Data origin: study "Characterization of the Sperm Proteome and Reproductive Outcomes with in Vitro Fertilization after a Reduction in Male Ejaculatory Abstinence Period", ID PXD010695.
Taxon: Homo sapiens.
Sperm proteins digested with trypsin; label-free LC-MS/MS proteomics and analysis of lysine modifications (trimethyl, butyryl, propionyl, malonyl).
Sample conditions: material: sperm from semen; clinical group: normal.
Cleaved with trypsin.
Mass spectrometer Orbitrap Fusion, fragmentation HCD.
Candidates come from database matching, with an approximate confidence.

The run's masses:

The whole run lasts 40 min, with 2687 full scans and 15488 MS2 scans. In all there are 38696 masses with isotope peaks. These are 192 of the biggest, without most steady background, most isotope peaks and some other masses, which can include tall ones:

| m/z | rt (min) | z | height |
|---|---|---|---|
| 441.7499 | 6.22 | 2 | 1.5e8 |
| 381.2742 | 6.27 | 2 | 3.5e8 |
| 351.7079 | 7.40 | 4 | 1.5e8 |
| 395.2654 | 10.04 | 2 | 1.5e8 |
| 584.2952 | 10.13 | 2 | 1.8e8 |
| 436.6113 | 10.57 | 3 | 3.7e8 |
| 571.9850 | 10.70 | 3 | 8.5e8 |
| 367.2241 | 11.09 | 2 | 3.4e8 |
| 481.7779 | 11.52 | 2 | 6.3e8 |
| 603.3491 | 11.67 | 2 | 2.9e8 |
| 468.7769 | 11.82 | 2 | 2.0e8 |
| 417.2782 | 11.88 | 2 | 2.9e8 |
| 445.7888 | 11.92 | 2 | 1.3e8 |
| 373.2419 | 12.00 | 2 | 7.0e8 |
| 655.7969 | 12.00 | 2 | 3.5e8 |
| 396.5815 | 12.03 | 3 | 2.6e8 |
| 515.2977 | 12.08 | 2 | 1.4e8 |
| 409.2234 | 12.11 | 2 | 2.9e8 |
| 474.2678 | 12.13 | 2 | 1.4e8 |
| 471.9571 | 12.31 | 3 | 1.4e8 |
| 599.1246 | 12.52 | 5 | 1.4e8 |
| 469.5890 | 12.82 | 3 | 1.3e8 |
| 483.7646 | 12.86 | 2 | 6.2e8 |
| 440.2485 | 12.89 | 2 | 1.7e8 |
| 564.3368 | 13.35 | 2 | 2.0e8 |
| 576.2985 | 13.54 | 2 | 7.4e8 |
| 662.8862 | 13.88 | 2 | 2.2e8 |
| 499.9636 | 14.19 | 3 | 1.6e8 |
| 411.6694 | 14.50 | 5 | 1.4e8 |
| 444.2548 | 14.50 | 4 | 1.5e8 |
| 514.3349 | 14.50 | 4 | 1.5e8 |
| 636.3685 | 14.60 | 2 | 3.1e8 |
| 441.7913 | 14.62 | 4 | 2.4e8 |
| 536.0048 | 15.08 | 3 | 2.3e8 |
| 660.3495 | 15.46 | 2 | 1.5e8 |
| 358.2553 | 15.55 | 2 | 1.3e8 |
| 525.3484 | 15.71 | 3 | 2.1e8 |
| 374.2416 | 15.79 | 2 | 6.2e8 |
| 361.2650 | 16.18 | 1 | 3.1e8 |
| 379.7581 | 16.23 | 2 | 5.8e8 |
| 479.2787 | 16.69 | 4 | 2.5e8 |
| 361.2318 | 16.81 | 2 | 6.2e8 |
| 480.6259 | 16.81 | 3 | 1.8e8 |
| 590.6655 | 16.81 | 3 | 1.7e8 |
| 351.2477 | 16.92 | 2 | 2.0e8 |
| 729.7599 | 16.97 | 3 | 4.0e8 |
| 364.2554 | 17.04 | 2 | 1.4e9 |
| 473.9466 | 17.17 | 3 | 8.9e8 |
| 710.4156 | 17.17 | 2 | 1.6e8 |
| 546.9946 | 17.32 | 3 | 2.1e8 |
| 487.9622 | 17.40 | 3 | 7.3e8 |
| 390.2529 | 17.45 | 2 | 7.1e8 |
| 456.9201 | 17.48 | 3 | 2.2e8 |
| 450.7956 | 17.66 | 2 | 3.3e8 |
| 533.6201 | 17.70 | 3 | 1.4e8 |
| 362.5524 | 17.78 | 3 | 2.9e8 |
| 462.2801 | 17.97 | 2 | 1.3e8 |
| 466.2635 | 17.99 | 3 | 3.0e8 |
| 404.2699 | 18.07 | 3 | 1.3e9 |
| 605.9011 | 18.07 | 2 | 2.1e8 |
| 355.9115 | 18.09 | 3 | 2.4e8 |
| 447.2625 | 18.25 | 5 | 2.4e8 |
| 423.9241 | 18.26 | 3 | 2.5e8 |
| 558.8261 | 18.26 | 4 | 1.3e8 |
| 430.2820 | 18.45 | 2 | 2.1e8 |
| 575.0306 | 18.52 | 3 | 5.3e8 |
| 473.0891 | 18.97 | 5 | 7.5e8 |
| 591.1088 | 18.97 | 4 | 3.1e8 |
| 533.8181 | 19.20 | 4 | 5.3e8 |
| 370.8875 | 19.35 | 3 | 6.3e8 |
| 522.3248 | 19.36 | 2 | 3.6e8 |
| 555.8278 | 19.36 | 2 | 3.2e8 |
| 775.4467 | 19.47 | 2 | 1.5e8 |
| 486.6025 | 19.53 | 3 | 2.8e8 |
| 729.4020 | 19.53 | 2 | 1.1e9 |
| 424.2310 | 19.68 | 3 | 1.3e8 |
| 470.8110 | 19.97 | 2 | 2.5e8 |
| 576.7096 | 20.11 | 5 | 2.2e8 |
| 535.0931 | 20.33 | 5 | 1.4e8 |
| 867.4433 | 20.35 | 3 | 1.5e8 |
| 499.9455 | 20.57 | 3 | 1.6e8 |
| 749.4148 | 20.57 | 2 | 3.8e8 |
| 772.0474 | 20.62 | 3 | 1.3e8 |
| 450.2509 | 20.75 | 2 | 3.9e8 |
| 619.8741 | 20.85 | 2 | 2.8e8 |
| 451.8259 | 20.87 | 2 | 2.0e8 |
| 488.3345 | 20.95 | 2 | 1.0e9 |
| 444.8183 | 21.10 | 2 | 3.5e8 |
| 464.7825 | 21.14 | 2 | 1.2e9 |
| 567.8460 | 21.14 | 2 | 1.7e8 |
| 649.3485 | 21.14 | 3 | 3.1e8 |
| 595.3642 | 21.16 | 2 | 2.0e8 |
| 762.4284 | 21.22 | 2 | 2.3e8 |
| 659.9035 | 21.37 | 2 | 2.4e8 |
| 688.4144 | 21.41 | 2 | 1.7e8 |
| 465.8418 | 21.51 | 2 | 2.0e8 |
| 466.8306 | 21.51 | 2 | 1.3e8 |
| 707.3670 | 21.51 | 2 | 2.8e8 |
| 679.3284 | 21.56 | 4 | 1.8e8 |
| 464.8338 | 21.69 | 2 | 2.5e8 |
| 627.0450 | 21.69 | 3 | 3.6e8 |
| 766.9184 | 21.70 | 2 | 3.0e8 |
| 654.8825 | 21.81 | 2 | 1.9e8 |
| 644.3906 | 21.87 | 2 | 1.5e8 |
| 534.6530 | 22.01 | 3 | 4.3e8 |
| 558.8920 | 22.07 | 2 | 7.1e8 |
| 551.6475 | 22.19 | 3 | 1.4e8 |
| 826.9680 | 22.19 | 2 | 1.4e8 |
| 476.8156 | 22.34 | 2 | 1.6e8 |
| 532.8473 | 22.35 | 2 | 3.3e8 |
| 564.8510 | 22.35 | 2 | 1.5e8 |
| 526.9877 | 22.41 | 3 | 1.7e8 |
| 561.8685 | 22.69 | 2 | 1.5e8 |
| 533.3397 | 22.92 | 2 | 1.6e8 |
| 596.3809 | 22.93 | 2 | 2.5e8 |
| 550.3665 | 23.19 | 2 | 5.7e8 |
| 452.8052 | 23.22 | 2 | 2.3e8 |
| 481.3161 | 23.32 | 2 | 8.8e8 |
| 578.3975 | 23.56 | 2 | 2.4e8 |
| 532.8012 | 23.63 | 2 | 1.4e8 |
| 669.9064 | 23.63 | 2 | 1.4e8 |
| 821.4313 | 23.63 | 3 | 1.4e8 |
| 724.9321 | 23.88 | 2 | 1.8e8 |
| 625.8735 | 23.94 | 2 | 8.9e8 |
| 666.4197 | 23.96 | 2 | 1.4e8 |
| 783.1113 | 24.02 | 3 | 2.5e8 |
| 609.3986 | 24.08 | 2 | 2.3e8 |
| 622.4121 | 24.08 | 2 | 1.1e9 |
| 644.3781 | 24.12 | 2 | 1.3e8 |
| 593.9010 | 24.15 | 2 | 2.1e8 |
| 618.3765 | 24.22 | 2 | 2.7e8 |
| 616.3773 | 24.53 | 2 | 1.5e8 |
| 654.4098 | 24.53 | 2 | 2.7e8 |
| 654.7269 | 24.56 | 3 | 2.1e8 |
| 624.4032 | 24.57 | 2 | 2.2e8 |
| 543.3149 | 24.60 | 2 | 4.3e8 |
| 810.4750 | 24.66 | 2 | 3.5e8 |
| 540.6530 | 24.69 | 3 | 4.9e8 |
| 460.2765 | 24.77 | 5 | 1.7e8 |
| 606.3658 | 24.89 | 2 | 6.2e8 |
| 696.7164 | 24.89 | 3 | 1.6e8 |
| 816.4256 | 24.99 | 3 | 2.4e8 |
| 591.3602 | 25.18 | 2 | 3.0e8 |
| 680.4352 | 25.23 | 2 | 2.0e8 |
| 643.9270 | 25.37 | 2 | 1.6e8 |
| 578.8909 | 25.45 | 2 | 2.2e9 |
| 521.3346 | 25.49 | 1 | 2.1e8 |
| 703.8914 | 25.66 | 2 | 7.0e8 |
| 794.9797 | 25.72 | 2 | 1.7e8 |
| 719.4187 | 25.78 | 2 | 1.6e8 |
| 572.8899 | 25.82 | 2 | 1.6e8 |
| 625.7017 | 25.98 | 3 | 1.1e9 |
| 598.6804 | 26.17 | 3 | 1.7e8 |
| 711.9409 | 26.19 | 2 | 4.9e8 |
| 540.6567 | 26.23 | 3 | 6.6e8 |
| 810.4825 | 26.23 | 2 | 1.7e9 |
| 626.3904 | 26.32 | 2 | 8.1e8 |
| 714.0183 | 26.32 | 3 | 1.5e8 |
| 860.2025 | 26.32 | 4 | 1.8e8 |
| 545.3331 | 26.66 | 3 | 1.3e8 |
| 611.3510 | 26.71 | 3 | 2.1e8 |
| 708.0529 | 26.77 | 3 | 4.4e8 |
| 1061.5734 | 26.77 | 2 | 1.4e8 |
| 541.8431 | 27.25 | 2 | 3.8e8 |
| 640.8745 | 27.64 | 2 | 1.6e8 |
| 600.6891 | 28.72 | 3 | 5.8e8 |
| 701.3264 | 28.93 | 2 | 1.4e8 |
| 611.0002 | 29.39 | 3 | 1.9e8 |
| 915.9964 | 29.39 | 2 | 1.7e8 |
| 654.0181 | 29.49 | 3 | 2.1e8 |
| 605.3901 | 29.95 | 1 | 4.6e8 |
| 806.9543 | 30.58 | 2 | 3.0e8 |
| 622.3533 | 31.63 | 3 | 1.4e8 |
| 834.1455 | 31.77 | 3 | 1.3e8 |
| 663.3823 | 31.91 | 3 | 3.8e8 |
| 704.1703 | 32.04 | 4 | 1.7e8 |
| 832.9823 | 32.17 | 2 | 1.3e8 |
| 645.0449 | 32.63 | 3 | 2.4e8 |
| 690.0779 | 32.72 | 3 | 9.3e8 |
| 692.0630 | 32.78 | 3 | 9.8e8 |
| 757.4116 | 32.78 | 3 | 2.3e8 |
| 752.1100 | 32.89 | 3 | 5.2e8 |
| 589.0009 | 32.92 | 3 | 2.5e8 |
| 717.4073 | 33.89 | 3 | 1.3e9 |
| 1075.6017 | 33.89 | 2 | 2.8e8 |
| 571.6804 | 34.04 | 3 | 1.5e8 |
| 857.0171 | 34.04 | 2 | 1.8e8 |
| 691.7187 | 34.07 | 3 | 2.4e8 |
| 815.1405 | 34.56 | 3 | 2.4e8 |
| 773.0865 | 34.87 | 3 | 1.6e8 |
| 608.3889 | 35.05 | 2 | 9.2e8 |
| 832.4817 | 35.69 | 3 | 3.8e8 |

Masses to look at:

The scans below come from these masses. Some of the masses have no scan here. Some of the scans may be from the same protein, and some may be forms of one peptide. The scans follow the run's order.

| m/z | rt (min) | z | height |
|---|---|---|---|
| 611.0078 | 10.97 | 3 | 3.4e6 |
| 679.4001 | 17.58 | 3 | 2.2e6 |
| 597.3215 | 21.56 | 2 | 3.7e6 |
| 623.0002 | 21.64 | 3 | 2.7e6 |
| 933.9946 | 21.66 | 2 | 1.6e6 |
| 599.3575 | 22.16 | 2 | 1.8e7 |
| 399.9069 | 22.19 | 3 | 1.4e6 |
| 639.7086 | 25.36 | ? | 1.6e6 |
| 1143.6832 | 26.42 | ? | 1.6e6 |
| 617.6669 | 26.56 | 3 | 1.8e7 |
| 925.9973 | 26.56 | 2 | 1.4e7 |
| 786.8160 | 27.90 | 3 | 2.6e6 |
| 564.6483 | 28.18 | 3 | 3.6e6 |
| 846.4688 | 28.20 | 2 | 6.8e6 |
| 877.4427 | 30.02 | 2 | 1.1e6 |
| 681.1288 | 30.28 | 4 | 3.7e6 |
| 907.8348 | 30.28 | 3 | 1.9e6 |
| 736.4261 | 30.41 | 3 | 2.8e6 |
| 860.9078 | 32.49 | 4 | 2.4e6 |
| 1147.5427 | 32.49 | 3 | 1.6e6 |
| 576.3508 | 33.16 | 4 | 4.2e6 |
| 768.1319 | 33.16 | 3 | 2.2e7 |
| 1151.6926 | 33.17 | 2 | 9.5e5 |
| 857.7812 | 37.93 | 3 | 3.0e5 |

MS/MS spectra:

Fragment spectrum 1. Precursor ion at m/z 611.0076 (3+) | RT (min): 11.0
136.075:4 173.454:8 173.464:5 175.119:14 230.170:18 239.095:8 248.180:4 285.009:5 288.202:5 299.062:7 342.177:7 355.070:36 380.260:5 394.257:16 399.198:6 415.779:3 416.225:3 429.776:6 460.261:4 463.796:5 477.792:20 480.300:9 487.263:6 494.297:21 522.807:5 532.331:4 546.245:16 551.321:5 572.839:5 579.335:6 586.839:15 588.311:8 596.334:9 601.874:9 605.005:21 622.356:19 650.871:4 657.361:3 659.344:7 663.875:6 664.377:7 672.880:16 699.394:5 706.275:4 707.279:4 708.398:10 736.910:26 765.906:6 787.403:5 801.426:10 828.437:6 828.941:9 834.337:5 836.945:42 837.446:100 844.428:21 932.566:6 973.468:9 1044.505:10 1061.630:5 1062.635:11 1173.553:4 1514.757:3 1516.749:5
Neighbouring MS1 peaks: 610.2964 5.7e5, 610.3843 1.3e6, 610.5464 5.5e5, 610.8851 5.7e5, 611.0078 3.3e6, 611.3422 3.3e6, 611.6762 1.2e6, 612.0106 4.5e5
Possible peptides:
1) [+229.1629]-AK[+229.1629]EAEGGAATAGPSR	0.99
From: Vacuolar protein sorting-associated protein 18 homolog (VPS18, Q9P253)
Ions assigned:
136.075 4 ?
173.454 8 ?
173.464 5 ?
175.119 14 y1
230.170 18 whole tag
239.095 8 ?
248.180 4 ?
285.009 5 ?
288.202 5 ?
299.062 7 ?
342.177 7 y3-NH3
355.070 36 ?
380.260 5 ?
394.257 16 b3++
399.198 6 y4-NH3
415.779 3 ?
416.225 3 y4
429.776 6 b4++
460.261 4 ?
463.796 5 ?
477.792 20 ?
480.300 9 ?
487.263 6 y5
494.297 21 b5++
522.807 5 b6++
532.331 4 ?
546.245 16 ?
551.321 5 b7++
572.839 5 ?
579.335 6 ?
586.839 15 b8++
588.311 8 y6
596.334 9 ?
601.874 9 ?
605.005 21 precursor-H2O+++
622.356 19 b9++
650.871 4 ?
657.361 3 ?
659.344 7 y7
663.875 6 b10-H2O++
664.377 7 b10-H2O++ isotope
672.880 16 b10++
699.394 5 b11-H2O++
706.275 4 ?
707.279 4 ?
708.398 10 b11++
736.910 26 b12++
765.906 6 y14++
787.403 5 y9
801.426 10 ?
828.437 6 ?
828.941 9 ?
834.337 5 ?
836.945 42 ?
837.446 100 ?
844.428 21 y10
932.566 6 ?
973.468 9 y11
1044.505 10 y12
1061.630 5 ?
1062.635 11 ?
1173.553 4 y13
1514.757 3 ?
1516.749 5 ?

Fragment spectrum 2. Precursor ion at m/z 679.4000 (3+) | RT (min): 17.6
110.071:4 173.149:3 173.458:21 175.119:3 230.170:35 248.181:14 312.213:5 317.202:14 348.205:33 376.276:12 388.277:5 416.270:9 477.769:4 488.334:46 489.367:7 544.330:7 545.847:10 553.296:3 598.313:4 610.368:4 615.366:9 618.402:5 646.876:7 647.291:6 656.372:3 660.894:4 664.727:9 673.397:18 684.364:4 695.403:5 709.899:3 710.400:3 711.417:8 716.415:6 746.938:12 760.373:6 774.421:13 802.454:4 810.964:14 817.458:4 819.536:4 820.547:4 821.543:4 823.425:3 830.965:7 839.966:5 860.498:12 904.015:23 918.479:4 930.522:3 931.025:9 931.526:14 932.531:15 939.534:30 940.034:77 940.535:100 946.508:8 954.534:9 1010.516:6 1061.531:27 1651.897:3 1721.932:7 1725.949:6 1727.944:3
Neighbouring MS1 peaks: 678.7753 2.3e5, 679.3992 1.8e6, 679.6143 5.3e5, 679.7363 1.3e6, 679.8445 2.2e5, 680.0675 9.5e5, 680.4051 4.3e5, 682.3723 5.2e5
Possible peptides:
1) [+229.1629]-SVQATTEN[+0.9840]K[+229.1629]ELK[+229.1629]	0.99
From: Delta(3,5)-Delta(2,4)-dienoyl-CoA isomerase, mitochondrial (ECH1, Q13011)
Ions assigned:
110.071 4 ?
173.149 3 ?
173.458 21 ?
175.119 3 ?
230.170 35 whole tag
248.181 14 ?
312.213 5 ?
317.202 14 b1
348.205 33 ?
376.276 12 y1
388.277 5 a2
416.270 9 b2
477.769 4 ?
488.334 46 y4++
489.367 7 ?
544.330 7 b3
545.847 10 y5++
553.296 3 ?
598.313 4 ?
610.368 4 y6++
615.366 9 b4
618.402 5 y3
646.876 7 ?
647.291 6 ?
656.372 3 ?
660.894 4 y7++
664.727 9 ?
673.397 18 precursor-H2O+++
684.364 4 ?
695.403 5 ?
709.899 3 b9++
710.400 3 b9++ isotope
711.417 8 y8++
716.415 6 b5
746.938 12 y9++
760.373 6 ?
774.421 13 b10++
802.454 4 y10-NH3++
810.964 14 y10++
817.458 4 b6
819.536 4 ?
820.547 4 ?
821.543 4 ?
823.425 3 ?
830.965 7 b11++
839.966 5 ?
860.498 12 y11++
904.015 23 ?
918.479 4 ?
930.522 3 ?
931.025 9 ?
931.526 14 ?
932.531 15 ?
939.534 30 ?
940.034 77 ?
940.535 100 ?
946.508 8 b7
954.534 9 ?
1010.516 6 ?
1061.531 27 b8
1651.897 3 ?
1721.932 7 ?
1725.949 6 ?
1727.944 3 ?

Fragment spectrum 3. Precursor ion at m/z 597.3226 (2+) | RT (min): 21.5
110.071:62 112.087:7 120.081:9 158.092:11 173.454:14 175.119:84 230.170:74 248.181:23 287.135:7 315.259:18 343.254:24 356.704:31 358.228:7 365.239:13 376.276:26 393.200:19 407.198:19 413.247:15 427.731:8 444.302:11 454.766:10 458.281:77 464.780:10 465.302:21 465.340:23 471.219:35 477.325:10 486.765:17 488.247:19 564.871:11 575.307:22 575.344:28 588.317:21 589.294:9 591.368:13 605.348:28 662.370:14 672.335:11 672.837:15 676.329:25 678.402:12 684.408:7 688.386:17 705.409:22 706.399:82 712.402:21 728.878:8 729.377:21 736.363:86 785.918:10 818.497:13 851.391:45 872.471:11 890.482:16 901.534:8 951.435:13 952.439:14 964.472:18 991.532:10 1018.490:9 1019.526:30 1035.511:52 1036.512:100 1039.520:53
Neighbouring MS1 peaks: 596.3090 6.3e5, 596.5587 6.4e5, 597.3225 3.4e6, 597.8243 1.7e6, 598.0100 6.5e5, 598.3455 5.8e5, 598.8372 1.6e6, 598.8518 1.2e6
Possible peptides:
1) [+229.1629]-IDFTPSER	0.99
From: Vacuolar protein sorting-associated protein 18 homolog (VPS18, Q9P253)
Ions assigned:
110.071 62 ?
112.087 7 R-NH3 immonium
120.081 9 F immonium
158.092 11 y1-NH3
173.454 14 ?
175.119 84 y1
230.170 74 whole tag
248.181 23 ?
287.135 7 y2-NH3
315.259 18 a1
343.254 24 b1
356.704 31 ?
358.228 7 ?
365.239 13 ?
376.276 26 ?
393.200 19 ?
407.198 19 ?
413.247 15 ?
427.731 8 ?
444.302 11 ?
454.766 10 ?
458.281 77 b2
464.780 10 ?
465.302 21 ?
465.340 23 ?
471.219 35 y4-NH3
477.325 10 ?
486.765 17 ?
488.247 19 y4
564.871 11 ?
575.307 22 ?
575.344 28 ?
588.317 21 precursor-H2O++
589.294 9 y5
591.368 13 ?
605.348 28 b3
662.370 14 ?
672.335 11 ?
672.837 15 ?
676.329 25 ?
678.402 12 a4
684.408 7 ?
688.386 17 b4-H2O
705.409 22 ?
706.399 82 b4
712.402 21 ?
728.878 8 ?
729.377 21 ?
736.363 86 y6
785.918 10 ?
818.497 13 ?
851.391 45 y7
872.471 11 b6-H2O
890.482 16 b6
901.534 8 ?
951.435 13 ?
952.439 14 ?
964.472 18 ?
991.532 10 a7
1018.490 9 ?
1019.526 30 b7
1035.511 52 ?
1036.512 100 ?
1039.520 53 ?

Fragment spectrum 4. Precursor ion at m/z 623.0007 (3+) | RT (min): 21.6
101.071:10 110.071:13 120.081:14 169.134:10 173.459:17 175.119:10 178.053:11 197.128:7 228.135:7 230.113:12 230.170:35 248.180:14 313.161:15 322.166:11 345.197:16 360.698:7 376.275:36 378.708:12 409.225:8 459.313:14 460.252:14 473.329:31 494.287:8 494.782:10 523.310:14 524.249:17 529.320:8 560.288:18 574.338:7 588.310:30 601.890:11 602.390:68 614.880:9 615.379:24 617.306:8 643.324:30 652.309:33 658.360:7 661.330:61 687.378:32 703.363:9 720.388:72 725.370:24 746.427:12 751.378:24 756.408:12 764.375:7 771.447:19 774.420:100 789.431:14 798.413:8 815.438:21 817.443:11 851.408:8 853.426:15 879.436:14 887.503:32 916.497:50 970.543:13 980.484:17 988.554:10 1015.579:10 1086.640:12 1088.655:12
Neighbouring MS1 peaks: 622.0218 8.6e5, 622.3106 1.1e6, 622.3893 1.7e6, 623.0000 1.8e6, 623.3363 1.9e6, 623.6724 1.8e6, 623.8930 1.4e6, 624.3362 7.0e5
Possible peptides:
1) [+229.1629]-DNTTLLTQVQTTM[+15.9949]R	0.99
From: Dynactin subunit 2 (DCTN2, Q13561)
Ions assigned:
101.071 10 Q immonium
110.071 13 ?
120.081 14 ?
169.134 10 ?
173.459 17 ?
175.119 10 y1
178.053 11 ?
197.128 7 ?
228.135 7 ?
230.113 12 ?
230.170 35 whole tag
248.180 14 ?
313.161 15 ?
322.166 11 ?
345.197 16 b1
360.698 7 ?
376.275 36 ?
378.708 12 ?
409.225 8 ?
459.313 14 ?
460.252 14 y4-CH4SO
473.329 31 ?
494.287 8 ?
494.782 10 ?
523.310 14 ?
524.249 17 y4
529.320 8 ?
560.288 18 b3
574.338 7 ?
588.310 30 y5-CH4SO
601.890 11 ?
602.390 68 ?
614.880 9 ?
615.379 24 ?
617.306 8 ?
643.324 30 b4-H2O
652.309 33 y5
658.360 7 ?
661.330 61 b4
687.378 32 y6-CH4SO
703.363 9 ?
720.388 72 ?
725.370 24 ?
746.427 12 a5
751.378 24 y6
756.408 12 b5-H2O
764.375 7 ?
771.447 19 ?
774.420 100 b5
789.431 14 ?
798.413 8 ?
815.438 21 y7-CH4SO
817.443 11 ?
851.408 8 ?
853.426 15 ?
879.436 14 y7
887.503 32 b6
916.497 50 ?
970.543 13 b7-H2O
980.484 17 y8
988.554 10 b7
1015.579 10 ?
1086.640 12 ?
1088.655 12 ?

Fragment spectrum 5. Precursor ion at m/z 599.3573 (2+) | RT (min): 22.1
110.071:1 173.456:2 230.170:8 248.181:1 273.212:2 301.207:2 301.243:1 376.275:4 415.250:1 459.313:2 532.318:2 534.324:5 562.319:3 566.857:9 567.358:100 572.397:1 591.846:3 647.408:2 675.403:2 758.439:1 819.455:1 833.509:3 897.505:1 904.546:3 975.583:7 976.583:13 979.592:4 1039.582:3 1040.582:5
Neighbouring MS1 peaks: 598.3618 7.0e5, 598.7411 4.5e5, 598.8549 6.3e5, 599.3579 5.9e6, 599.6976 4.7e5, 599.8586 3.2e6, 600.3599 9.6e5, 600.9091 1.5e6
Possible peptides:
1) [+229.1629]-AGGFLM[+15.9949]K[+229.1629]	0.90
From: Phosphoglycerate kinase 1 (PGK1, P00558)
Ions assigned:
110.071 1 ?
173.456 2 ?
230.170 8 whole tag
248.181 1 ?
273.212 2 a1
301.207 2 b1
301.243 1 ?
376.275 4 y1
415.250 1 b3
459.313 2 y2-CH4SO
532.318 2 ?
534.324 5 a4
562.319 3 b4
566.857 9 ?
567.358 100 precursor-CH4SO++
572.397 1 y3-CH4SO
591.846 3 ?
647.408 2 a5
675.403 2 b5
758.439 1 b6-CH4SO
819.455 1 ?
833.509 3 y6-CH4SO
897.505 1 y6
904.546 3 ?
975.583 7 ?
976.583 13 ?
979.592 4 ?
1039.582 3 ?
1040.582 5 ?

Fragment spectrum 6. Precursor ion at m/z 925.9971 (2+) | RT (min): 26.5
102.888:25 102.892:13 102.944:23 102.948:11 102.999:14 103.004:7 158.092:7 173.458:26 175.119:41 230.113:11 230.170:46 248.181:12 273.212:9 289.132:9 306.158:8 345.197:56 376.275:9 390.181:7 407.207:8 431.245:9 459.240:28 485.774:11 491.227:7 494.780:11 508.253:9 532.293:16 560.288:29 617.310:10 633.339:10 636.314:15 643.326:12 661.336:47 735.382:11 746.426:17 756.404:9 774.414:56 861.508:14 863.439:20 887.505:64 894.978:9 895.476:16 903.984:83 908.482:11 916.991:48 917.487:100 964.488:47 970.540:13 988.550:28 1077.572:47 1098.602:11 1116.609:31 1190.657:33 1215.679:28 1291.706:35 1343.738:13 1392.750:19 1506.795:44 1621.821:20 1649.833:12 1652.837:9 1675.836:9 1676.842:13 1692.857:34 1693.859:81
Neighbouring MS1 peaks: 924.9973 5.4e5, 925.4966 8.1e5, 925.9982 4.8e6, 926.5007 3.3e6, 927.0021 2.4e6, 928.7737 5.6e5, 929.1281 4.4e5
Compared with scan 4, this peptide measures about 16.00 Da lighter. The peaks in common include scan 4's b1, b3, b4, b5, b6, b7 and y1. Shifted by that mass: that scan's y4 to 508.253, y5 to 636.314, y6 to 735.382, y7 to 863.439, y8 to 964.488.
Possible peptides:
1) [+229.1629]-DNTTLLTQVQTTMR	0.99
From: Dynactin subunit 2 (DCTN2, Q13561)
Ions assigned:
102.888 25 ?
102.892 13 ?
102.944 23 ?
102.948 11 ?
102.999 14 ?
103.004 7 ?
158.092 7 y1-NH3
173.458 26 ?
175.119 41 y1
230.113 11 int TQ
230.170 46 whole tag
248.181 12 ?
273.212 9 ?
289.132 9 y2-NH3
306.158 8 y2
345.197 56 b1
376.275 9 ?
390.181 7 y3-NH3
407.207 8 y3
431.245 9 a2
459.240 28 b2
485.774 11 ?
491.227 7 y4-NH3
494.780 11 ?
508.253 9 y4
532.293 16 a3
560.288 29 b3
617.310 10 ?
633.339 10 a4
636.314 15 y5
643.326 12 b4-H2O
661.336 47 b4
735.382 11 y6
746.426 17 a5
756.404 9 b5-H2O
774.414 56 b5
861.508 14 ?
863.439 20 y7
887.505 64 b6
894.978 9 ?
895.476 16 ?
903.984 83 ?
908.482 11 ?
916.991 48 precursor-H2O++
917.487 100 precursor-NH3++
964.488 47 y8
970.540 13 b7-H2O
988.550 28 b7
1077.572 47 y9
1098.602 11 b8-H2O
1116.609 31 b8
1190.657 33 y10
1215.679 28 b9
1291.706 35 y11
1343.738 13 b10
1392.750 19 y12
1506.795 44 y13
1621.821 20 ?
1649.833 12 ?
1652.837 9 ?
1675.836 9 ?
1676.842 13 ?
1692.857 34 ?
1693.859 81 ?

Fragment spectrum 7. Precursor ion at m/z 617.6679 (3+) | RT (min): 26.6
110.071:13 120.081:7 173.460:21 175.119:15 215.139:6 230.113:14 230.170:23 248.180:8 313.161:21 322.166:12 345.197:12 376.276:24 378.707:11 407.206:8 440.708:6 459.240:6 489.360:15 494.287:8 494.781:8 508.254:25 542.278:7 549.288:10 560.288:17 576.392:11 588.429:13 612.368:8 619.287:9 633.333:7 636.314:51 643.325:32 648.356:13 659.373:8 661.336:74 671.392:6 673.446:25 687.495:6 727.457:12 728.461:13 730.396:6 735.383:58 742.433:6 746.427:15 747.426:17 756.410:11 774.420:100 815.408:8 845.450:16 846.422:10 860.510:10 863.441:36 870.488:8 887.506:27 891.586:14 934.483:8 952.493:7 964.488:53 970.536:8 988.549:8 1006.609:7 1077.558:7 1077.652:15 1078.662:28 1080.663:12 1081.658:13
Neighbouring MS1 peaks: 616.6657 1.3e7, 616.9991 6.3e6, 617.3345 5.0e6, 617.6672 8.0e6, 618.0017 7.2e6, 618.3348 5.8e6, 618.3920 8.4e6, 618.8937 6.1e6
Same neutral mass as scan 6, in a different charge state and at about the same time. The peaks in common include scan 6's b7, y1, y3, y4, y5, y6, y7 and y8.
Possible peptides:
1) [+229.1629]-DNTTLLTQVQTTMR	0.99
From: Dynactin subunit 2 (DCTN2, Q13561)
Ions assigned:
110.071 13 ?
120.081 7 ?
173.460 21 ?
175.119 15 y1
215.139 6 int TL
230.113 14 int TQ
230.170 23 whole tag
248.180 8 ?
313.161 21 ?
322.166 12 ?
345.197 12 b1
376.276 24 ?
378.707 11 ?
407.206 8 y3
440.708 6 ?
459.240 6 b2
489.360 15 ?
494.287 8 ?
494.781 8 ?
508.254 25 y4
542.278 7 b3-H2O
549.288 10 ?
560.288 17 b3
576.392 11 ?
588.429 13 ?
612.368 8 ?
619.287 9 y5-NH3
633.333 7 ?
636.314 51 y5
643.325 32 b4-H2O
648.356 13 ?
659.373 8 ?
661.336 74 b4
671.392 6 ?
673.446 25 ?
687.495 6 ?
727.457 12 ?
728.461 13 ?
730.396 6 ?
735.383 58 y6
742.433 6 ?
746.427 15 a5
747.426 17 ?
756.410 11 b5-H2O
774.420 100 b5
815.408 8 ?
845.450 16 ?
846.422 10 ?
860.510 10 ?
863.441 36 y7
870.488 8 ?
887.506 27 b6
891.586 14 ?
934.483 8 ?
952.493 7 ?
964.488 53 y8
970.536 8 b7-H2O
988.549 8 b7
1006.609 7 ?
1077.558 7 ?
1077.652 15 ?
1078.662 28 ?
1080.663 12 ?
1081.658 13 ?

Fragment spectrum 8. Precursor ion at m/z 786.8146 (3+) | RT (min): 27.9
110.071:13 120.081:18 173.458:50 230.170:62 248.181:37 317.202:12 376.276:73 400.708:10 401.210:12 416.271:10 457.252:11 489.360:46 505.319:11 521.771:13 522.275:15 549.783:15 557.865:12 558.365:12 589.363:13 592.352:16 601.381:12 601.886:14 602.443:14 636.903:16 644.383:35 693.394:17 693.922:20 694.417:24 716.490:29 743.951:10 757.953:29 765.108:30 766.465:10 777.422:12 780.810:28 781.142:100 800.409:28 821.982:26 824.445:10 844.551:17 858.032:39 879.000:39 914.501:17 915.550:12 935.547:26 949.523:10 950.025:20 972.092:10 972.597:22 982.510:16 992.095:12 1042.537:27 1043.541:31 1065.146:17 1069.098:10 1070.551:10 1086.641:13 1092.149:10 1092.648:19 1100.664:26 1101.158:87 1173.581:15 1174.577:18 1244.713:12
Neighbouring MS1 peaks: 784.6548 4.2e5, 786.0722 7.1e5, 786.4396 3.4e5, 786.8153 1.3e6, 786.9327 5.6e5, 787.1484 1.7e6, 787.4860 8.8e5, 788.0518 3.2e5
Possible peptides:
1) [+229.1629]-SVLDK[+229.1629]LSANQQNILK[+229.1629]	0.99
From: Transmembrane protein 33 (TMEM33, P57088)
Ions assigned:
110.071 13 ?
120.081 18 ?
173.458 50 ?
230.170 62 whole tag
248.181 37 ?
317.202 12 b1
376.276 73 y1
400.708 10 ?
401.210 12 ?
416.271 10 b2
457.252 11 ?
489.360 46 y2
505.319 11 ?
521.771 13 ?
522.275 15 ?
549.783 15 ?
557.865 12 b6++
558.365 12 b6++ isotope
589.363 13 ?
592.352 16 ?
601.381 12 b7++
601.886 14 b7++ isotope
602.443 14 y3
636.903 16 b8++
644.383 35 b4
693.394 17 ?
693.922 20 b9++
694.417 24 ?
716.490 29 y4
743.951 10 ?
757.953 29 b10++
765.108 30 ?
766.465 10 ?
777.422 12 ?
780.810 28 precursor-H2O+++
781.142 100 precursor-NH3+++
800.409 28 ?
821.982 26 b11++
824.445 10 ?
844.551 17 y5
858.032 39 y11++
879.000 39 b12++
914.501 17 ?
915.550 12 y12++
935.547 26 b13++
949.523 10 ?
950.025 20 ?
972.092 10 y13++
972.597 22 y6
982.510 16 ?
992.095 12 b14++
1042.537 27 ?
1043.541 31 ?
1065.146 17 ?
1069.098 10 ?
1070.551 10 ?
1086.641 13 y7
1092.149 10 ?
1092.648 19 ?
1100.664 26 ?
1101.158 87 ?
1173.581 15 ?
1174.577 18 ?
1244.713 12 y9
Further peaks fit a co-eluting peptide: [+229.1629]-AQGGQELEMISGTMTSEK[+229.1629] [z=3] - y2 505.319, y3 592.352, b6 800.409, y5 824.445, y7 982.510, b8 1042.537, b9 1173.581

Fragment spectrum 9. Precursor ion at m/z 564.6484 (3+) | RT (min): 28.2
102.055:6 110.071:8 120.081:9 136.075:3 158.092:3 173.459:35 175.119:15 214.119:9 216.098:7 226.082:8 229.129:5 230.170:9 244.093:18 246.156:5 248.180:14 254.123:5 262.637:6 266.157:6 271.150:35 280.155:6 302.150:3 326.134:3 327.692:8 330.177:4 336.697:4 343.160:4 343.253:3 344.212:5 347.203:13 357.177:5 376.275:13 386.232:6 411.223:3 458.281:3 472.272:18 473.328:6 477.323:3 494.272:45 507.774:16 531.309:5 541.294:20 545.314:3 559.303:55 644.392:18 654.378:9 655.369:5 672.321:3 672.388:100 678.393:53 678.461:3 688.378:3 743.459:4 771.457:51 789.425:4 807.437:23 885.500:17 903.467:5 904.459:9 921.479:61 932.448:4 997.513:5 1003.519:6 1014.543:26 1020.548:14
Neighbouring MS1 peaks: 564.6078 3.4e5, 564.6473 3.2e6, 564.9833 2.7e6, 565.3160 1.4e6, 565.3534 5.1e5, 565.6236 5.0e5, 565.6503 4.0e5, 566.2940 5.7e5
Possible peptides:
1) [+229.1629]-NQSLVNELAFTAR	0.99
From: Delta(3,5)-Delta(2,4)-dienoyl-CoA isomerase, mitochondrial (ECH1, Q13011)
Ions assigned:
102.055 6 E immonium
110.071 8 ?
120.081 9 F immonium
136.075 3 ?
158.092 3 y1-NH3
173.459 35 ?
175.119 15 y1
214.119 9 int VN
216.098 7 int QS
226.082 8 int NE-H2O
229.129 5 y2-NH3
230.170 9 whole tag
244.093 18 int NE
246.156 5 y2
248.180 14 ?
254.123 5 ?
262.637 6 ?
266.157 6 ?
271.150 35 ?
280.155 6 ?
302.150 3 ?
326.134 3 ?
327.692 8 ?
330.177 4 y3-NH3
336.697 4 ?
343.160 4 int VNE
343.253 3 ?
344.212 5 b1
347.203 13 y3
357.177 5 int NEL
376.275 13 ?
386.232 6 ?
411.223 3 ?
458.281 3 ?
472.272 18 b2
473.328 6 ?
477.323 3 ?
494.272 45 y4
507.774 16 ?
531.309 5 a3
541.294 20 b3-H2O
545.314 3 ?
559.303 55 b3
644.392 18 a4
654.378 9 b4-H2O
655.369 5 ?
672.321 3 ?
672.388 100 b4
678.393 53 y6
678.461 3 ?
688.378 3 ?
743.459 4 a5
771.457 51 b5
789.425 4 y7-H2O
807.437 23 y7
885.500 17 b6
903.467 5 y8-H2O
904.459 9 y8-NH3
921.479 61 y8
932.448 4 ?
997.513 5 b7-NH3
1003.519 6 y9-NH3
1014.543 26 b7
1020.548 14 y9

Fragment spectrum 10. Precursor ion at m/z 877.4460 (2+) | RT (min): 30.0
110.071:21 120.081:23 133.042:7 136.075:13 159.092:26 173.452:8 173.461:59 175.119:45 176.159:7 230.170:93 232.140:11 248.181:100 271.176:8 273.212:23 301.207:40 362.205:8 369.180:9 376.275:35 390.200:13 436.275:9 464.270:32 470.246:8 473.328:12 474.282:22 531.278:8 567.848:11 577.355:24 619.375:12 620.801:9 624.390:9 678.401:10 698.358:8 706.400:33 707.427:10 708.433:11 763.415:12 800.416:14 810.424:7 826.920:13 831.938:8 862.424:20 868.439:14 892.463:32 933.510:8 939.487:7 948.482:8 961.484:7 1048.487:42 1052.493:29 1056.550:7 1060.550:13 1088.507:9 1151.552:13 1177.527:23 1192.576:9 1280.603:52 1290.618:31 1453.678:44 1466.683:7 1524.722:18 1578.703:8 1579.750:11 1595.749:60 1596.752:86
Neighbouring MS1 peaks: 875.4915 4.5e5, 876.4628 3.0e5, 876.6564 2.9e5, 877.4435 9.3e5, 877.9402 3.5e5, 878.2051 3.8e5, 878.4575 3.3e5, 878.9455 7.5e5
Possible peptides:
1) [+229.1629]-AYLEGEC[+57.0215]VEWLR	0.99
From: HLA class I histocompatibility antigen, B alpha chain (HLA-B, P01889)
Ions assigned:
110.071 21 ?
120.081 23 ?
133.042 7 C(cam) immonium
136.075 13 Y immonium
159.092 26 W immonium
173.452 8 ?
173.461 59 ?
175.119 45 y1
176.159 7 ?
230.170 93 whole tag
232.140 11 ?
248.181 100 ?
271.176 8 y2-NH3
273.212 23 a1
301.207 40 b1
362.205 8 ?
369.180 9 ?
376.275 35 ?
390.200 13 ?
436.275 9 a2
464.270 32 b2
470.246 8 ?
473.328 12 ?
474.282 22 y3
531.278 8 ?
567.848 11 ?
577.355 24 b3
619.375 12 ?
620.801 9 ?
624.390 9 ?
678.401 10 a4
698.358 8 ?
706.400 33 b4
707.427 10 ?
708.433 11 ?
763.415 12 b5
800.416 14 ?
810.424 7 ?
826.920 13 ?
831.938 8 ?
862.424 20 y6
868.439 14 precursor-H2O++
892.463 32 b6
933.510 8 ?
939.487 7 ?
948.482 8 ?
961.484 7 ?
1048.487 42 y8
1052.493 29 b7
1056.550 7 ?
1060.550 13 ?
1088.507 9 ?
1151.552 13 b8
1177.527 23 y9
1192.576 9 ?
1280.603 52 b9
1290.618 31 y10
1453.678 44 y11
1466.683 7 b10
1524.722 18 ?
1578.703 8 ?
1579.750 11 ?
1595.749 60 ?
1596.752 86 ?

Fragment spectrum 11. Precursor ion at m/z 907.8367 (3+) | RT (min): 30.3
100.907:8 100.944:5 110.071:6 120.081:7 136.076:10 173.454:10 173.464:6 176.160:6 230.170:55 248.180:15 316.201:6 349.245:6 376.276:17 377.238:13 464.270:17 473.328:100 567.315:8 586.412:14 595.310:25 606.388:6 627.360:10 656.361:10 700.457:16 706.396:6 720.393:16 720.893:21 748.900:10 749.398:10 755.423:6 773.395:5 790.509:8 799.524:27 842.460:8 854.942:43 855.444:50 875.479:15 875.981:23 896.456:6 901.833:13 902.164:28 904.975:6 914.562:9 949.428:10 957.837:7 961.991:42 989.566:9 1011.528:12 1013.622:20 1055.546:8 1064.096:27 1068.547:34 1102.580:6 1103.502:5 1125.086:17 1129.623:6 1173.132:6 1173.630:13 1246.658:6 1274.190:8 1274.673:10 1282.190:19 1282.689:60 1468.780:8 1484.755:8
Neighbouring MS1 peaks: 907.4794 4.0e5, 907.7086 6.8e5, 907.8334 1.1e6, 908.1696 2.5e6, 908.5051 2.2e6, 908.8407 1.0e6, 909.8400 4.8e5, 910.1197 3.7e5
Possible peptides:
1) [+229.1629]-FSMPGFK[+229.1629]GEGPDVDVNLPK[+229.1629]	0.99
From: Neuroblast differentiation-associated protein AHNAK (AHNAK, Q09666)
Ions assigned:
100.907 8 ?
100.944 5 ?
110.071 6 ?
120.081 7 F immonium
136.076 10 ?
173.454 10 ?
173.464 6 ?
176.160 6 ?
230.170 55 whole tag
248.180 15 ?
316.201 6 ?
349.245 6 a1
376.276 17 y1
377.238 13 b1
464.270 17 b2
473.328 100 y2
567.315 8 a3
586.412 14 y3
595.310 25 b3
606.388 6 ?
627.360 10 b7++
656.361 10 ?
700.457 16 y4
706.396 6 ?
720.393 16 b9++
720.893 21 b9++ isotope
748.900 10 b10++
749.398 10 b10++ isotope
755.423 6 ?
773.395 5 ?
790.509 8 ?
799.524 27 y5
842.460 8 ?
854.942 43 b12++
855.444 50 b12++ isotope
875.479 15 ?
875.981 23 ?
896.456 6 b6
901.833 13 precursor-H2O+++
902.164 28 precursor-NH3+++
904.975 6 ?
914.562 9 ?
949.428 10 ?
957.837 7 ?
961.991 42 b14++
989.566 9 ?
1011.528 12 b15++
1013.622 20 y7
1055.546 8 ?
1064.096 27 y16++
1068.547 34 b16++
1102.580 6 ?
1103.502 5 ?
1125.086 17 b17++
1129.623 6 y17++
1173.132 6 y18++
1173.630 13 y18++ isotope
1246.658 6 ?
1274.190 8 ?
1274.673 10 ?
1282.190 19 ?
1282.689 60 ?
1468.780 8 y12
1484.755 8 ?

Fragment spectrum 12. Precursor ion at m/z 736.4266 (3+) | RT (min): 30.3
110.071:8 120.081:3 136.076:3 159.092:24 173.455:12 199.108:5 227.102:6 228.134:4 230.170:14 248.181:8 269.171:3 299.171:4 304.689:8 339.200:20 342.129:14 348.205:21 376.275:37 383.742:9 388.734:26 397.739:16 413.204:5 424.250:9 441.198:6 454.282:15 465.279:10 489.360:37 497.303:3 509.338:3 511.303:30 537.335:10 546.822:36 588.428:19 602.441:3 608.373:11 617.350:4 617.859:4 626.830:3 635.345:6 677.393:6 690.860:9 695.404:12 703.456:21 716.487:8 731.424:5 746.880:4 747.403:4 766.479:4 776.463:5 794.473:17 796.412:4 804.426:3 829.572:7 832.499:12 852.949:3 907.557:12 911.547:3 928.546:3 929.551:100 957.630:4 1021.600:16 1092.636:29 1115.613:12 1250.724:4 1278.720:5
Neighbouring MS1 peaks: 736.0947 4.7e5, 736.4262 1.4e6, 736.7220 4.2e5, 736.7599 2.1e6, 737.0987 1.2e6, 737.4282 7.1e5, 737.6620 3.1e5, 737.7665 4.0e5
Possible peptides:
1) [+229.1629]-GHIASVLNAWPEDVIK[+229.1629]	0.99
From: NADP-dependent malic enzyme (ME1, P48163)
Ions assigned:
110.071 8 H immonium
120.081 3 ?
136.076 3 ?
159.092 24 W immonium
173.455 12 ?
199.108 5 int PE-CO
227.102 6 int PE
228.134 4 int LN
230.170 14 whole tag
248.181 8 ?
269.171 3 b3++
299.171 4 int LNA
304.689 8 b4++
339.200 20 b5-H2O++
342.129 14 int PED
348.205 21 b5++
376.275 37 y1
383.742 9 ?
388.734 26 b6-H2O++
397.739 16 b6++
413.204 5 ?
424.250 9 b2
441.198 6 int PEDV
454.282 15 b7++
465.279 10 y6++
489.360 37 y2
497.303 3 ?
509.338 3 a3
511.303 30 b8++
537.335 10 b3
546.822 36 b9++
588.428 19 y3
602.441 3 ?
608.373 11 b4
617.350 4 ?
617.859 4 ?
626.830 3 ?
635.345 6 ?
677.393 6 b5-H2O
690.860 9 ?
695.404 12 b5
703.456 21 y4
716.487 8 ?
731.424 5 ?
746.880 4 ?
747.403 4 ?
766.479 4 a6
776.463 5 b6-H2O
794.473 17 b6
796.412 4 ?
804.426 3 ?
829.572 7 ?
832.499 12 y5
852.949 3 ?
907.557 12 b7
911.547 3 y6-H2O
928.546 3 ?
929.551 100 y6
957.630 4 ?
1021.600 16 b8
1092.636 29 b9
1115.613 12 ?
1250.724 4 a10
1278.720 5 b10
Further peaks fit a co-eluting peptide: [+229.1629]-LVEALC[+57.0215]AEHQINLIK[+229.1629] [z=3] - y3 602.441, y4 716.487, y5 829.572, y6 957.630

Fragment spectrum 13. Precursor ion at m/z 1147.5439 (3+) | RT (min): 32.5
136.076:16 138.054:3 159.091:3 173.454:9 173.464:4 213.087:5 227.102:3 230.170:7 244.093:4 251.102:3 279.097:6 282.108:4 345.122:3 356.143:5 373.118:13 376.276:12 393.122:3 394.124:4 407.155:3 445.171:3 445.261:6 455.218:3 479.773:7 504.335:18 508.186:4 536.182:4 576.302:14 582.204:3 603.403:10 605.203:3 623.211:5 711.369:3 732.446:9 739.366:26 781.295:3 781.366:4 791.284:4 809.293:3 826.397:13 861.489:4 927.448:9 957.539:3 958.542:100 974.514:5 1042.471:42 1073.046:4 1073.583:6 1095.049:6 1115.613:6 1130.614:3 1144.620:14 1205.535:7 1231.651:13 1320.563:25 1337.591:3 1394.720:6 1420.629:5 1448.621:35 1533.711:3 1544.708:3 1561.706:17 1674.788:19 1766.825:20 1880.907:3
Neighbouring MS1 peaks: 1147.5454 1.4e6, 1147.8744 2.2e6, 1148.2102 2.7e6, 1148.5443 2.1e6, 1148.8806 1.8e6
Possible peptides:
1) [+229.1629]-SQMYSTDYDQILPDC[+57.0215]YSWPEEVQK[+229.1629]	0.99
From: NADP-dependent malic enzyme (ME1, P48163)
Ions assigned:
136.076 16 Y immonium
138.054 3 ?
159.091 3 W immonium
173.454 9 ?
173.464 4 ?
213.087 5 int PD
227.102 3 int PE
230.170 7 whole tag
244.093 4 int DQ
251.102 3 int YS
279.097 6 int DY
282.108 4 ?
345.122 3 ?
356.143 5 int PEE
373.118 13 int PDC[+57.0215]
376.276 12 y1
393.122 3 ?
394.124 4 int DYD
407.155 3 int YDQ
445.171 3 ?
445.261 6 b2
455.218 3 ?
479.773 7 y6++
504.335 18 y2
508.186 4 ?
536.182 4 int PDC[+57.0215]Y
576.302 14 b3
582.204 3 ?
603.403 10 y3
605.203 3 ?
623.211 5 int PDC[+57.0215]YS
711.369 3 a4
732.446 9 y4
739.366 26 b4
781.295 3 ?
781.366 4 ?
791.284 4 ?
809.293 3 int PDC[+57.0215]YSW
826.397 13 b5
861.489 4 y5
927.448 9 b6
957.539 3 ?
958.542 100 y6
974.514 5 ?
1042.471 42 b7
1073.046 4 ?
1073.583 6 ?
1095.049 6 ?
1115.613 6 ?
1130.614 3 ?
1144.620 14 y7
1205.535 7 b8
1231.651 13 y8
1320.563 25 b9
1337.591 3 ?
1394.720 6 y9
1420.629 5 a10
1448.621 35 b10
1533.711 3 a11
1544.708 3 ?
1561.706 17 b11
1674.788 19 b12
1766.825 20 y12
1880.907 3 ?

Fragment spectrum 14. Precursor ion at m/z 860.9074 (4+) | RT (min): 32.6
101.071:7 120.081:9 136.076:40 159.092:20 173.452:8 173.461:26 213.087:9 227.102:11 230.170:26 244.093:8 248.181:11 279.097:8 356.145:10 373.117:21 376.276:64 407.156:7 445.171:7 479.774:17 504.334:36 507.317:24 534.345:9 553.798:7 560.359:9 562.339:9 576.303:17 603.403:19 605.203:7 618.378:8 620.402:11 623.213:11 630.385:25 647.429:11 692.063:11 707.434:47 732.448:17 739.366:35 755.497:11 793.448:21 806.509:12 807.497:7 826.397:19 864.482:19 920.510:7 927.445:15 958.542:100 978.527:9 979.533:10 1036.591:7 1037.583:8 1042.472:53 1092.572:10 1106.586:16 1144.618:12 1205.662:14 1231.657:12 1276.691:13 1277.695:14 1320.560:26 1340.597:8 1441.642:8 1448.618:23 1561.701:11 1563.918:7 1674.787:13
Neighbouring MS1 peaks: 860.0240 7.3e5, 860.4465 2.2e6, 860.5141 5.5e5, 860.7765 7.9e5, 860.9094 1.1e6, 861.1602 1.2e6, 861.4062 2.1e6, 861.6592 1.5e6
The same neutral mass as scan 13, at another charge and at about the same time. Recurring here: that scan's y1, y2, y3, y4, y6, y6++, y7 and y8.
Possible peptides:
1) [+229.1629]-SQMYSTDYDQILPDC[+57.0215]YSWPEEVQK[+229.1629]	0.99
From: NADP-dependent malic enzyme (ME1, P48163)
Ions assigned:
101.071 7 Q immonium
120.081 9 ?
136.076 40 Y immonium
159.092 20 W immonium
173.452 8 ?
173.461 26 ?
213.087 9 int PD
227.102 11 int PE
230.170 26 whole tag
244.093 8 int DQ
248.181 11 ?
279.097 8 int DY
356.145 10 int PEE
373.117 21 int PDC[+57.0215]
376.276 64 y1
407.156 7 int YDQ
445.171 7 ?
479.774 17 y6++
504.334 36 y2
507.317 24 ?
534.345 9 ?
553.798 7 ?
560.359 9 ?
562.339 9 ?
576.303 17 b3
603.403 19 y3
605.203 7 ?
618.378 8 ?
620.402 11 ?
623.213 11 int PDC[+57.0215]YS
630.385 25 ?
647.429 11 ?
692.063 11 ?
707.434 47 ?
732.448 17 y4
739.366 35 b4
755.497 11 ?
793.448 21 ?
806.509 12 ?
807.497 7 ?
826.397 19 b5
864.482 19 ?
920.510 7 ?
927.445 15 b6
958.542 100 y6
978.527 9 ?
979.533 10 ?
1036.591 7 ?
1037.583 8 ?
1042.472 53 b7
1092.572 10 ?
1106.586 16 ?
1144.618 12 y7
1205.662 14 ?
1231.657 12 y8
1276.691 13 ?
1277.695 14 ?
1320.560 26 b9
1340.597 8 ?
1441.642 8 ?
1448.618 23 b10
1561.701 11 b11
1563.918 7 ?
1674.787 13 b12

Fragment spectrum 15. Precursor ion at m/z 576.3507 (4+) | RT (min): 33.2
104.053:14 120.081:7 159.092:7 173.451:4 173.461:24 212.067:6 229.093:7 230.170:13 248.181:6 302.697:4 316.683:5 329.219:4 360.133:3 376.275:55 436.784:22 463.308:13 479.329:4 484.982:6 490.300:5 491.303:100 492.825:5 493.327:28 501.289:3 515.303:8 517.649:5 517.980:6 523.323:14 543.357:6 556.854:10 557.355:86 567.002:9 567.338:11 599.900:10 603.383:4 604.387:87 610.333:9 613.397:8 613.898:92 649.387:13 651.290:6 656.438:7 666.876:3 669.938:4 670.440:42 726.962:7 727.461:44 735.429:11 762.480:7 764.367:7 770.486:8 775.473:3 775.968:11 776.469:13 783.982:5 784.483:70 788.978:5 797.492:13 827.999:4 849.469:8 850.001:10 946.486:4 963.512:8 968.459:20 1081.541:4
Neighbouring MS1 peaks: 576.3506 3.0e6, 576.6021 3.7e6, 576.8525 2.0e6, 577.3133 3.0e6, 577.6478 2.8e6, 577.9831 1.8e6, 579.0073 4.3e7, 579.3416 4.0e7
Possible peptides:
1) [+229.1629]-VADK[+229.1629]IQLINNMLDK[+229.1629]	0.99
From: Phosphoglycerate kinase 1 (PGK1, P00558)
Ions assigned:
104.053 14 M immonium
120.081 7 ?
159.092 7 ?
173.451 4 ?
173.461 24 ?
212.067 6 ?
229.093 7 int NN
230.170 13 whole tag
248.181 6 ?
302.697 4 y3++
316.683 5 ?
329.219 4 ?
360.133 3 int NNM
376.275 55 y1
436.784 22 b4++
463.308 13 ?
479.329 4 ?
484.982 6 ?
490.300 5 ?
491.303 100 y2
492.825 5 ?
493.327 28 b5++
501.289 3 ?
515.303 8 b3
517.649 5 ?
517.980 6 ?
523.323 14 ?
543.357 6 ?
556.854 10 ?
557.355 86 b6++
567.002 9 ?
567.338 11 ?
599.900 10 ?
603.383 4 ?
604.387 87 y3
610.333 9 ?
613.397 8 ?
613.898 92 b7++
649.387 13 ?
651.290 6 ?
656.438 7 ?
666.876 3 ?
669.938 4 ?
670.440 42 b8++
726.962 7 ?
727.461 44 b9++
735.429 11 y4
762.480 7 ?
764.367 7 ?
770.486 8 ?
775.473 3 b10-H2O++
775.968 11 b10-NH3++
776.469 13 b10-NH3++ isotope
783.982 5 ?
784.483 70 b10++
788.978 5 ?
797.492 13 ?
827.999 4 ?
849.469 8 y5
850.001 10 b11++
946.486 4 y6-NH3
963.512 8 y6
968.459 20 ?
1081.541 4 ?

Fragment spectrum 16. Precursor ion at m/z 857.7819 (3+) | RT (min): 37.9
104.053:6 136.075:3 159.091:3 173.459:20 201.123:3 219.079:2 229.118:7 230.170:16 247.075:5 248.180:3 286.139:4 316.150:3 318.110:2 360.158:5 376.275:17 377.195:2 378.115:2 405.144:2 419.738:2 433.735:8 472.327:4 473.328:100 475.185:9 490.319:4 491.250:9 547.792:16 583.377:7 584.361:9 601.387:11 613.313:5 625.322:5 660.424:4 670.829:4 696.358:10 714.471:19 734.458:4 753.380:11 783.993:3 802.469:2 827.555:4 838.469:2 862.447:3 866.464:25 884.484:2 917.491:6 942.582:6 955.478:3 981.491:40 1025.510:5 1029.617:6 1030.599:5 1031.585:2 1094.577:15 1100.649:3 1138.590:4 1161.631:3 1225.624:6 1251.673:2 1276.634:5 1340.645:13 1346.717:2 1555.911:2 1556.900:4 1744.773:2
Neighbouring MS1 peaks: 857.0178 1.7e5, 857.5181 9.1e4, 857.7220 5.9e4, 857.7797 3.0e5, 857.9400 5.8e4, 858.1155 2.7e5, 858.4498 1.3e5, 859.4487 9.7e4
Possible peptides:
1) [+229.1629]-M[+15.9949]FTAGIDLMDMASDILQPK[+229.1629]	0.99
From: Delta(3,5)-Delta(2,4)-dienoyl-CoA isomerase, mitochondrial (ECH1, Q13011)
Ions assigned:
104.053 6 M immonium
136.075 3 ?
159.091 3 ?
173.459 20 ?
201.123 3 int ID-CO
219.079 2 int MD-CO
229.118 7 int ID
230.170 16 whole tag
247.075 5 int MD
248.180 3 ?
286.139 4 int GID
316.150 3 int SDI
318.110 2 int DMA
360.158 5 int DLM
376.275 17 y1
377.195 2 ?
378.115 2 int MDM
405.144 2 int DMAS
419.738 2 ?
433.735 8 ?
472.327 4 ?
473.328 100 y2
475.185 9 int DLMD
490.319 4 ?
491.250 9 ?
547.792 16 ?
583.377 7 y3-H2O
584.361 9 y3-NH3
601.387 11 y3
613.313 5 ?
625.322 5 b3
660.424 4 ?
670.829 4 ?
696.358 10 b4
714.471 19 y4
734.458 4 ?
753.380 11 b5
783.993 3 ?
802.469 2 b6-CH4SO
827.555 4 y5
838.469 2 a6
862.447 3 ?
866.464 25 b6
884.484 2 ?
917.491 6 b7-CH4SO
942.582 6 y6
955.478 3 ?
981.491 40 b7
1025.510 5 ?
1029.617 6 y7
1030.599 5 ?
1031.585 2 ?
1094.577 15 b8
1100.649 3 y8
1138.590 4 ?
1161.631 3 ?
1225.624 6 b9
1251.673 2 ?
1276.634 5 ?
1340.645 13 b10
1346.717 2 y10
1555.911 2 ?
1556.900 4 ?
1744.773 2 b14

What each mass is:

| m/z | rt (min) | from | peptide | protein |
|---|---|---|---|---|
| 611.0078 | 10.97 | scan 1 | [+229.1629]-AK[+229.1629]EAEGGAATAGPSR | VPS18 |
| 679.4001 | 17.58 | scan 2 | [+229.1629]-SVQATTEN[+0.9840]K[+229.1629]ELK[+229.1629] | ECH1 |
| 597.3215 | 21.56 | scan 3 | [+229.1629]-IDFTPSER | VPS18 |
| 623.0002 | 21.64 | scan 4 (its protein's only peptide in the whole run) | [+229.1629]-DNTTLLTQVQTTM[+15.9949]R | DCTN2 (rests on one peptide) |
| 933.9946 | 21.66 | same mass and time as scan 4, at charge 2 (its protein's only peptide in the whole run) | [+229.1629]-DNTTLLTQVQTTM[+15.9949]R | DCTN2 (rests on one peptide) |
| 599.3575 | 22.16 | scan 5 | [+229.1629]-AGGFLM[+15.9949]K[+229.1629] | PGK1 |
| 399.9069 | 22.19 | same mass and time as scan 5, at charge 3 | [+229.1629]-AGGFLM[+15.9949]K[+229.1629] | PGK1 |
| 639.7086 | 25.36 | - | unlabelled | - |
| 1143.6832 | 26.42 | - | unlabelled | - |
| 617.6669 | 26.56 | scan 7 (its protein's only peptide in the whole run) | [+229.1629]-DNTTLLTQVQTTMR | DCTN2 (rests on one peptide) |
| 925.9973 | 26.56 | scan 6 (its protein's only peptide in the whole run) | [+229.1629]-DNTTLLTQVQTTMR | DCTN2 (rests on one peptide) |
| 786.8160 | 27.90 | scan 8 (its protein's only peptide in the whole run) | [+229.1629]-SVLDK[+229.1629]LSANQQNILK[+229.1629] | TMEM33 (rests on one peptide) |
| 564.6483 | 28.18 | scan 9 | [+229.1629]-NQSLVNELAFTAR | ECH1 |
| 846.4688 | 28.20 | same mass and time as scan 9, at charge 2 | [+229.1629]-NQSLVNELAFTAR | ECH1 |
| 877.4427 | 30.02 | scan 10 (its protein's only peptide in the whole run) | [+229.1629]-AYLEGEC[+57.0215]VEWLR | HLA-B (rests on one peptide) |
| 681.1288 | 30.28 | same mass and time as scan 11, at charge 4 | [+229.1629]-FSMPGFK[+229.1629]GEGPDVDVNLPK[+229.1629] | AHNAK |
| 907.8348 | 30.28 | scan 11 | [+229.1629]-FSMPGFK[+229.1629]GEGPDVDVNLPK[+229.1629] | AHNAK |
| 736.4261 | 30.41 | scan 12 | [+229.1629]-GHIASVLNAWPEDVIK[+229.1629] | ME1 |
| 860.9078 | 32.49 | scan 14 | [+229.1629]-SQMYSTDYDQILPDC[+57.0215]YSWPEEVQK[+229.1629] | ME1 |
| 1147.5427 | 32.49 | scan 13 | [+229.1629]-SQMYSTDYDQILPDC[+57.0215]YSWPEEVQK[+229.1629] | ME1 |
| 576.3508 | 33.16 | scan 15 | [+229.1629]-VADK[+229.1629]IQLINNMLDK[+229.1629] | PGK1 |
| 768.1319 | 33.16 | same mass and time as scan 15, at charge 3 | [+229.1629]-VADK[+229.1629]IQLINNMLDK[+229.1629] | PGK1 |
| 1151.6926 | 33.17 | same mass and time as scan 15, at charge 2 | [+229.1629]-VADK[+229.1629]IQLINNMLDK[+229.1629] | PGK1 |
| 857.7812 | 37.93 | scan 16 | [+229.1629]-M[+15.9949]FTAGIDLMDMASDILQPK[+229.1629] | ECH1 |

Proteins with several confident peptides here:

- Scans 1 and 3: 2 peptides of Vacuolar protein sorting-associated protein 18 homolog (VPS18, Q9P253). These scans cover residues 49-56 and 915-929 of its 973 residues.
- Scans 2, 9 and 16: 3 peptides of Delta(3,5)-Delta(2,4)-dienoyl-CoA isomerase, mitochondrial (ECH1, Q13011). These scans cover residues 113-131, 218-230 and 310-321 of its 328 residues.
- Scans 5 and 15: 2 peptides of Phosphoglycerate kinase 1 (PGK1, P00558). These scans cover residues 185-191 and 217-230 of its 417 residues.
- Scans 12, 13 and 14: 2 peptides of NADP-dependent malic enzyme (ME1, P48163). These scans cover residues 131-146 and 542-565 of its 572 residues.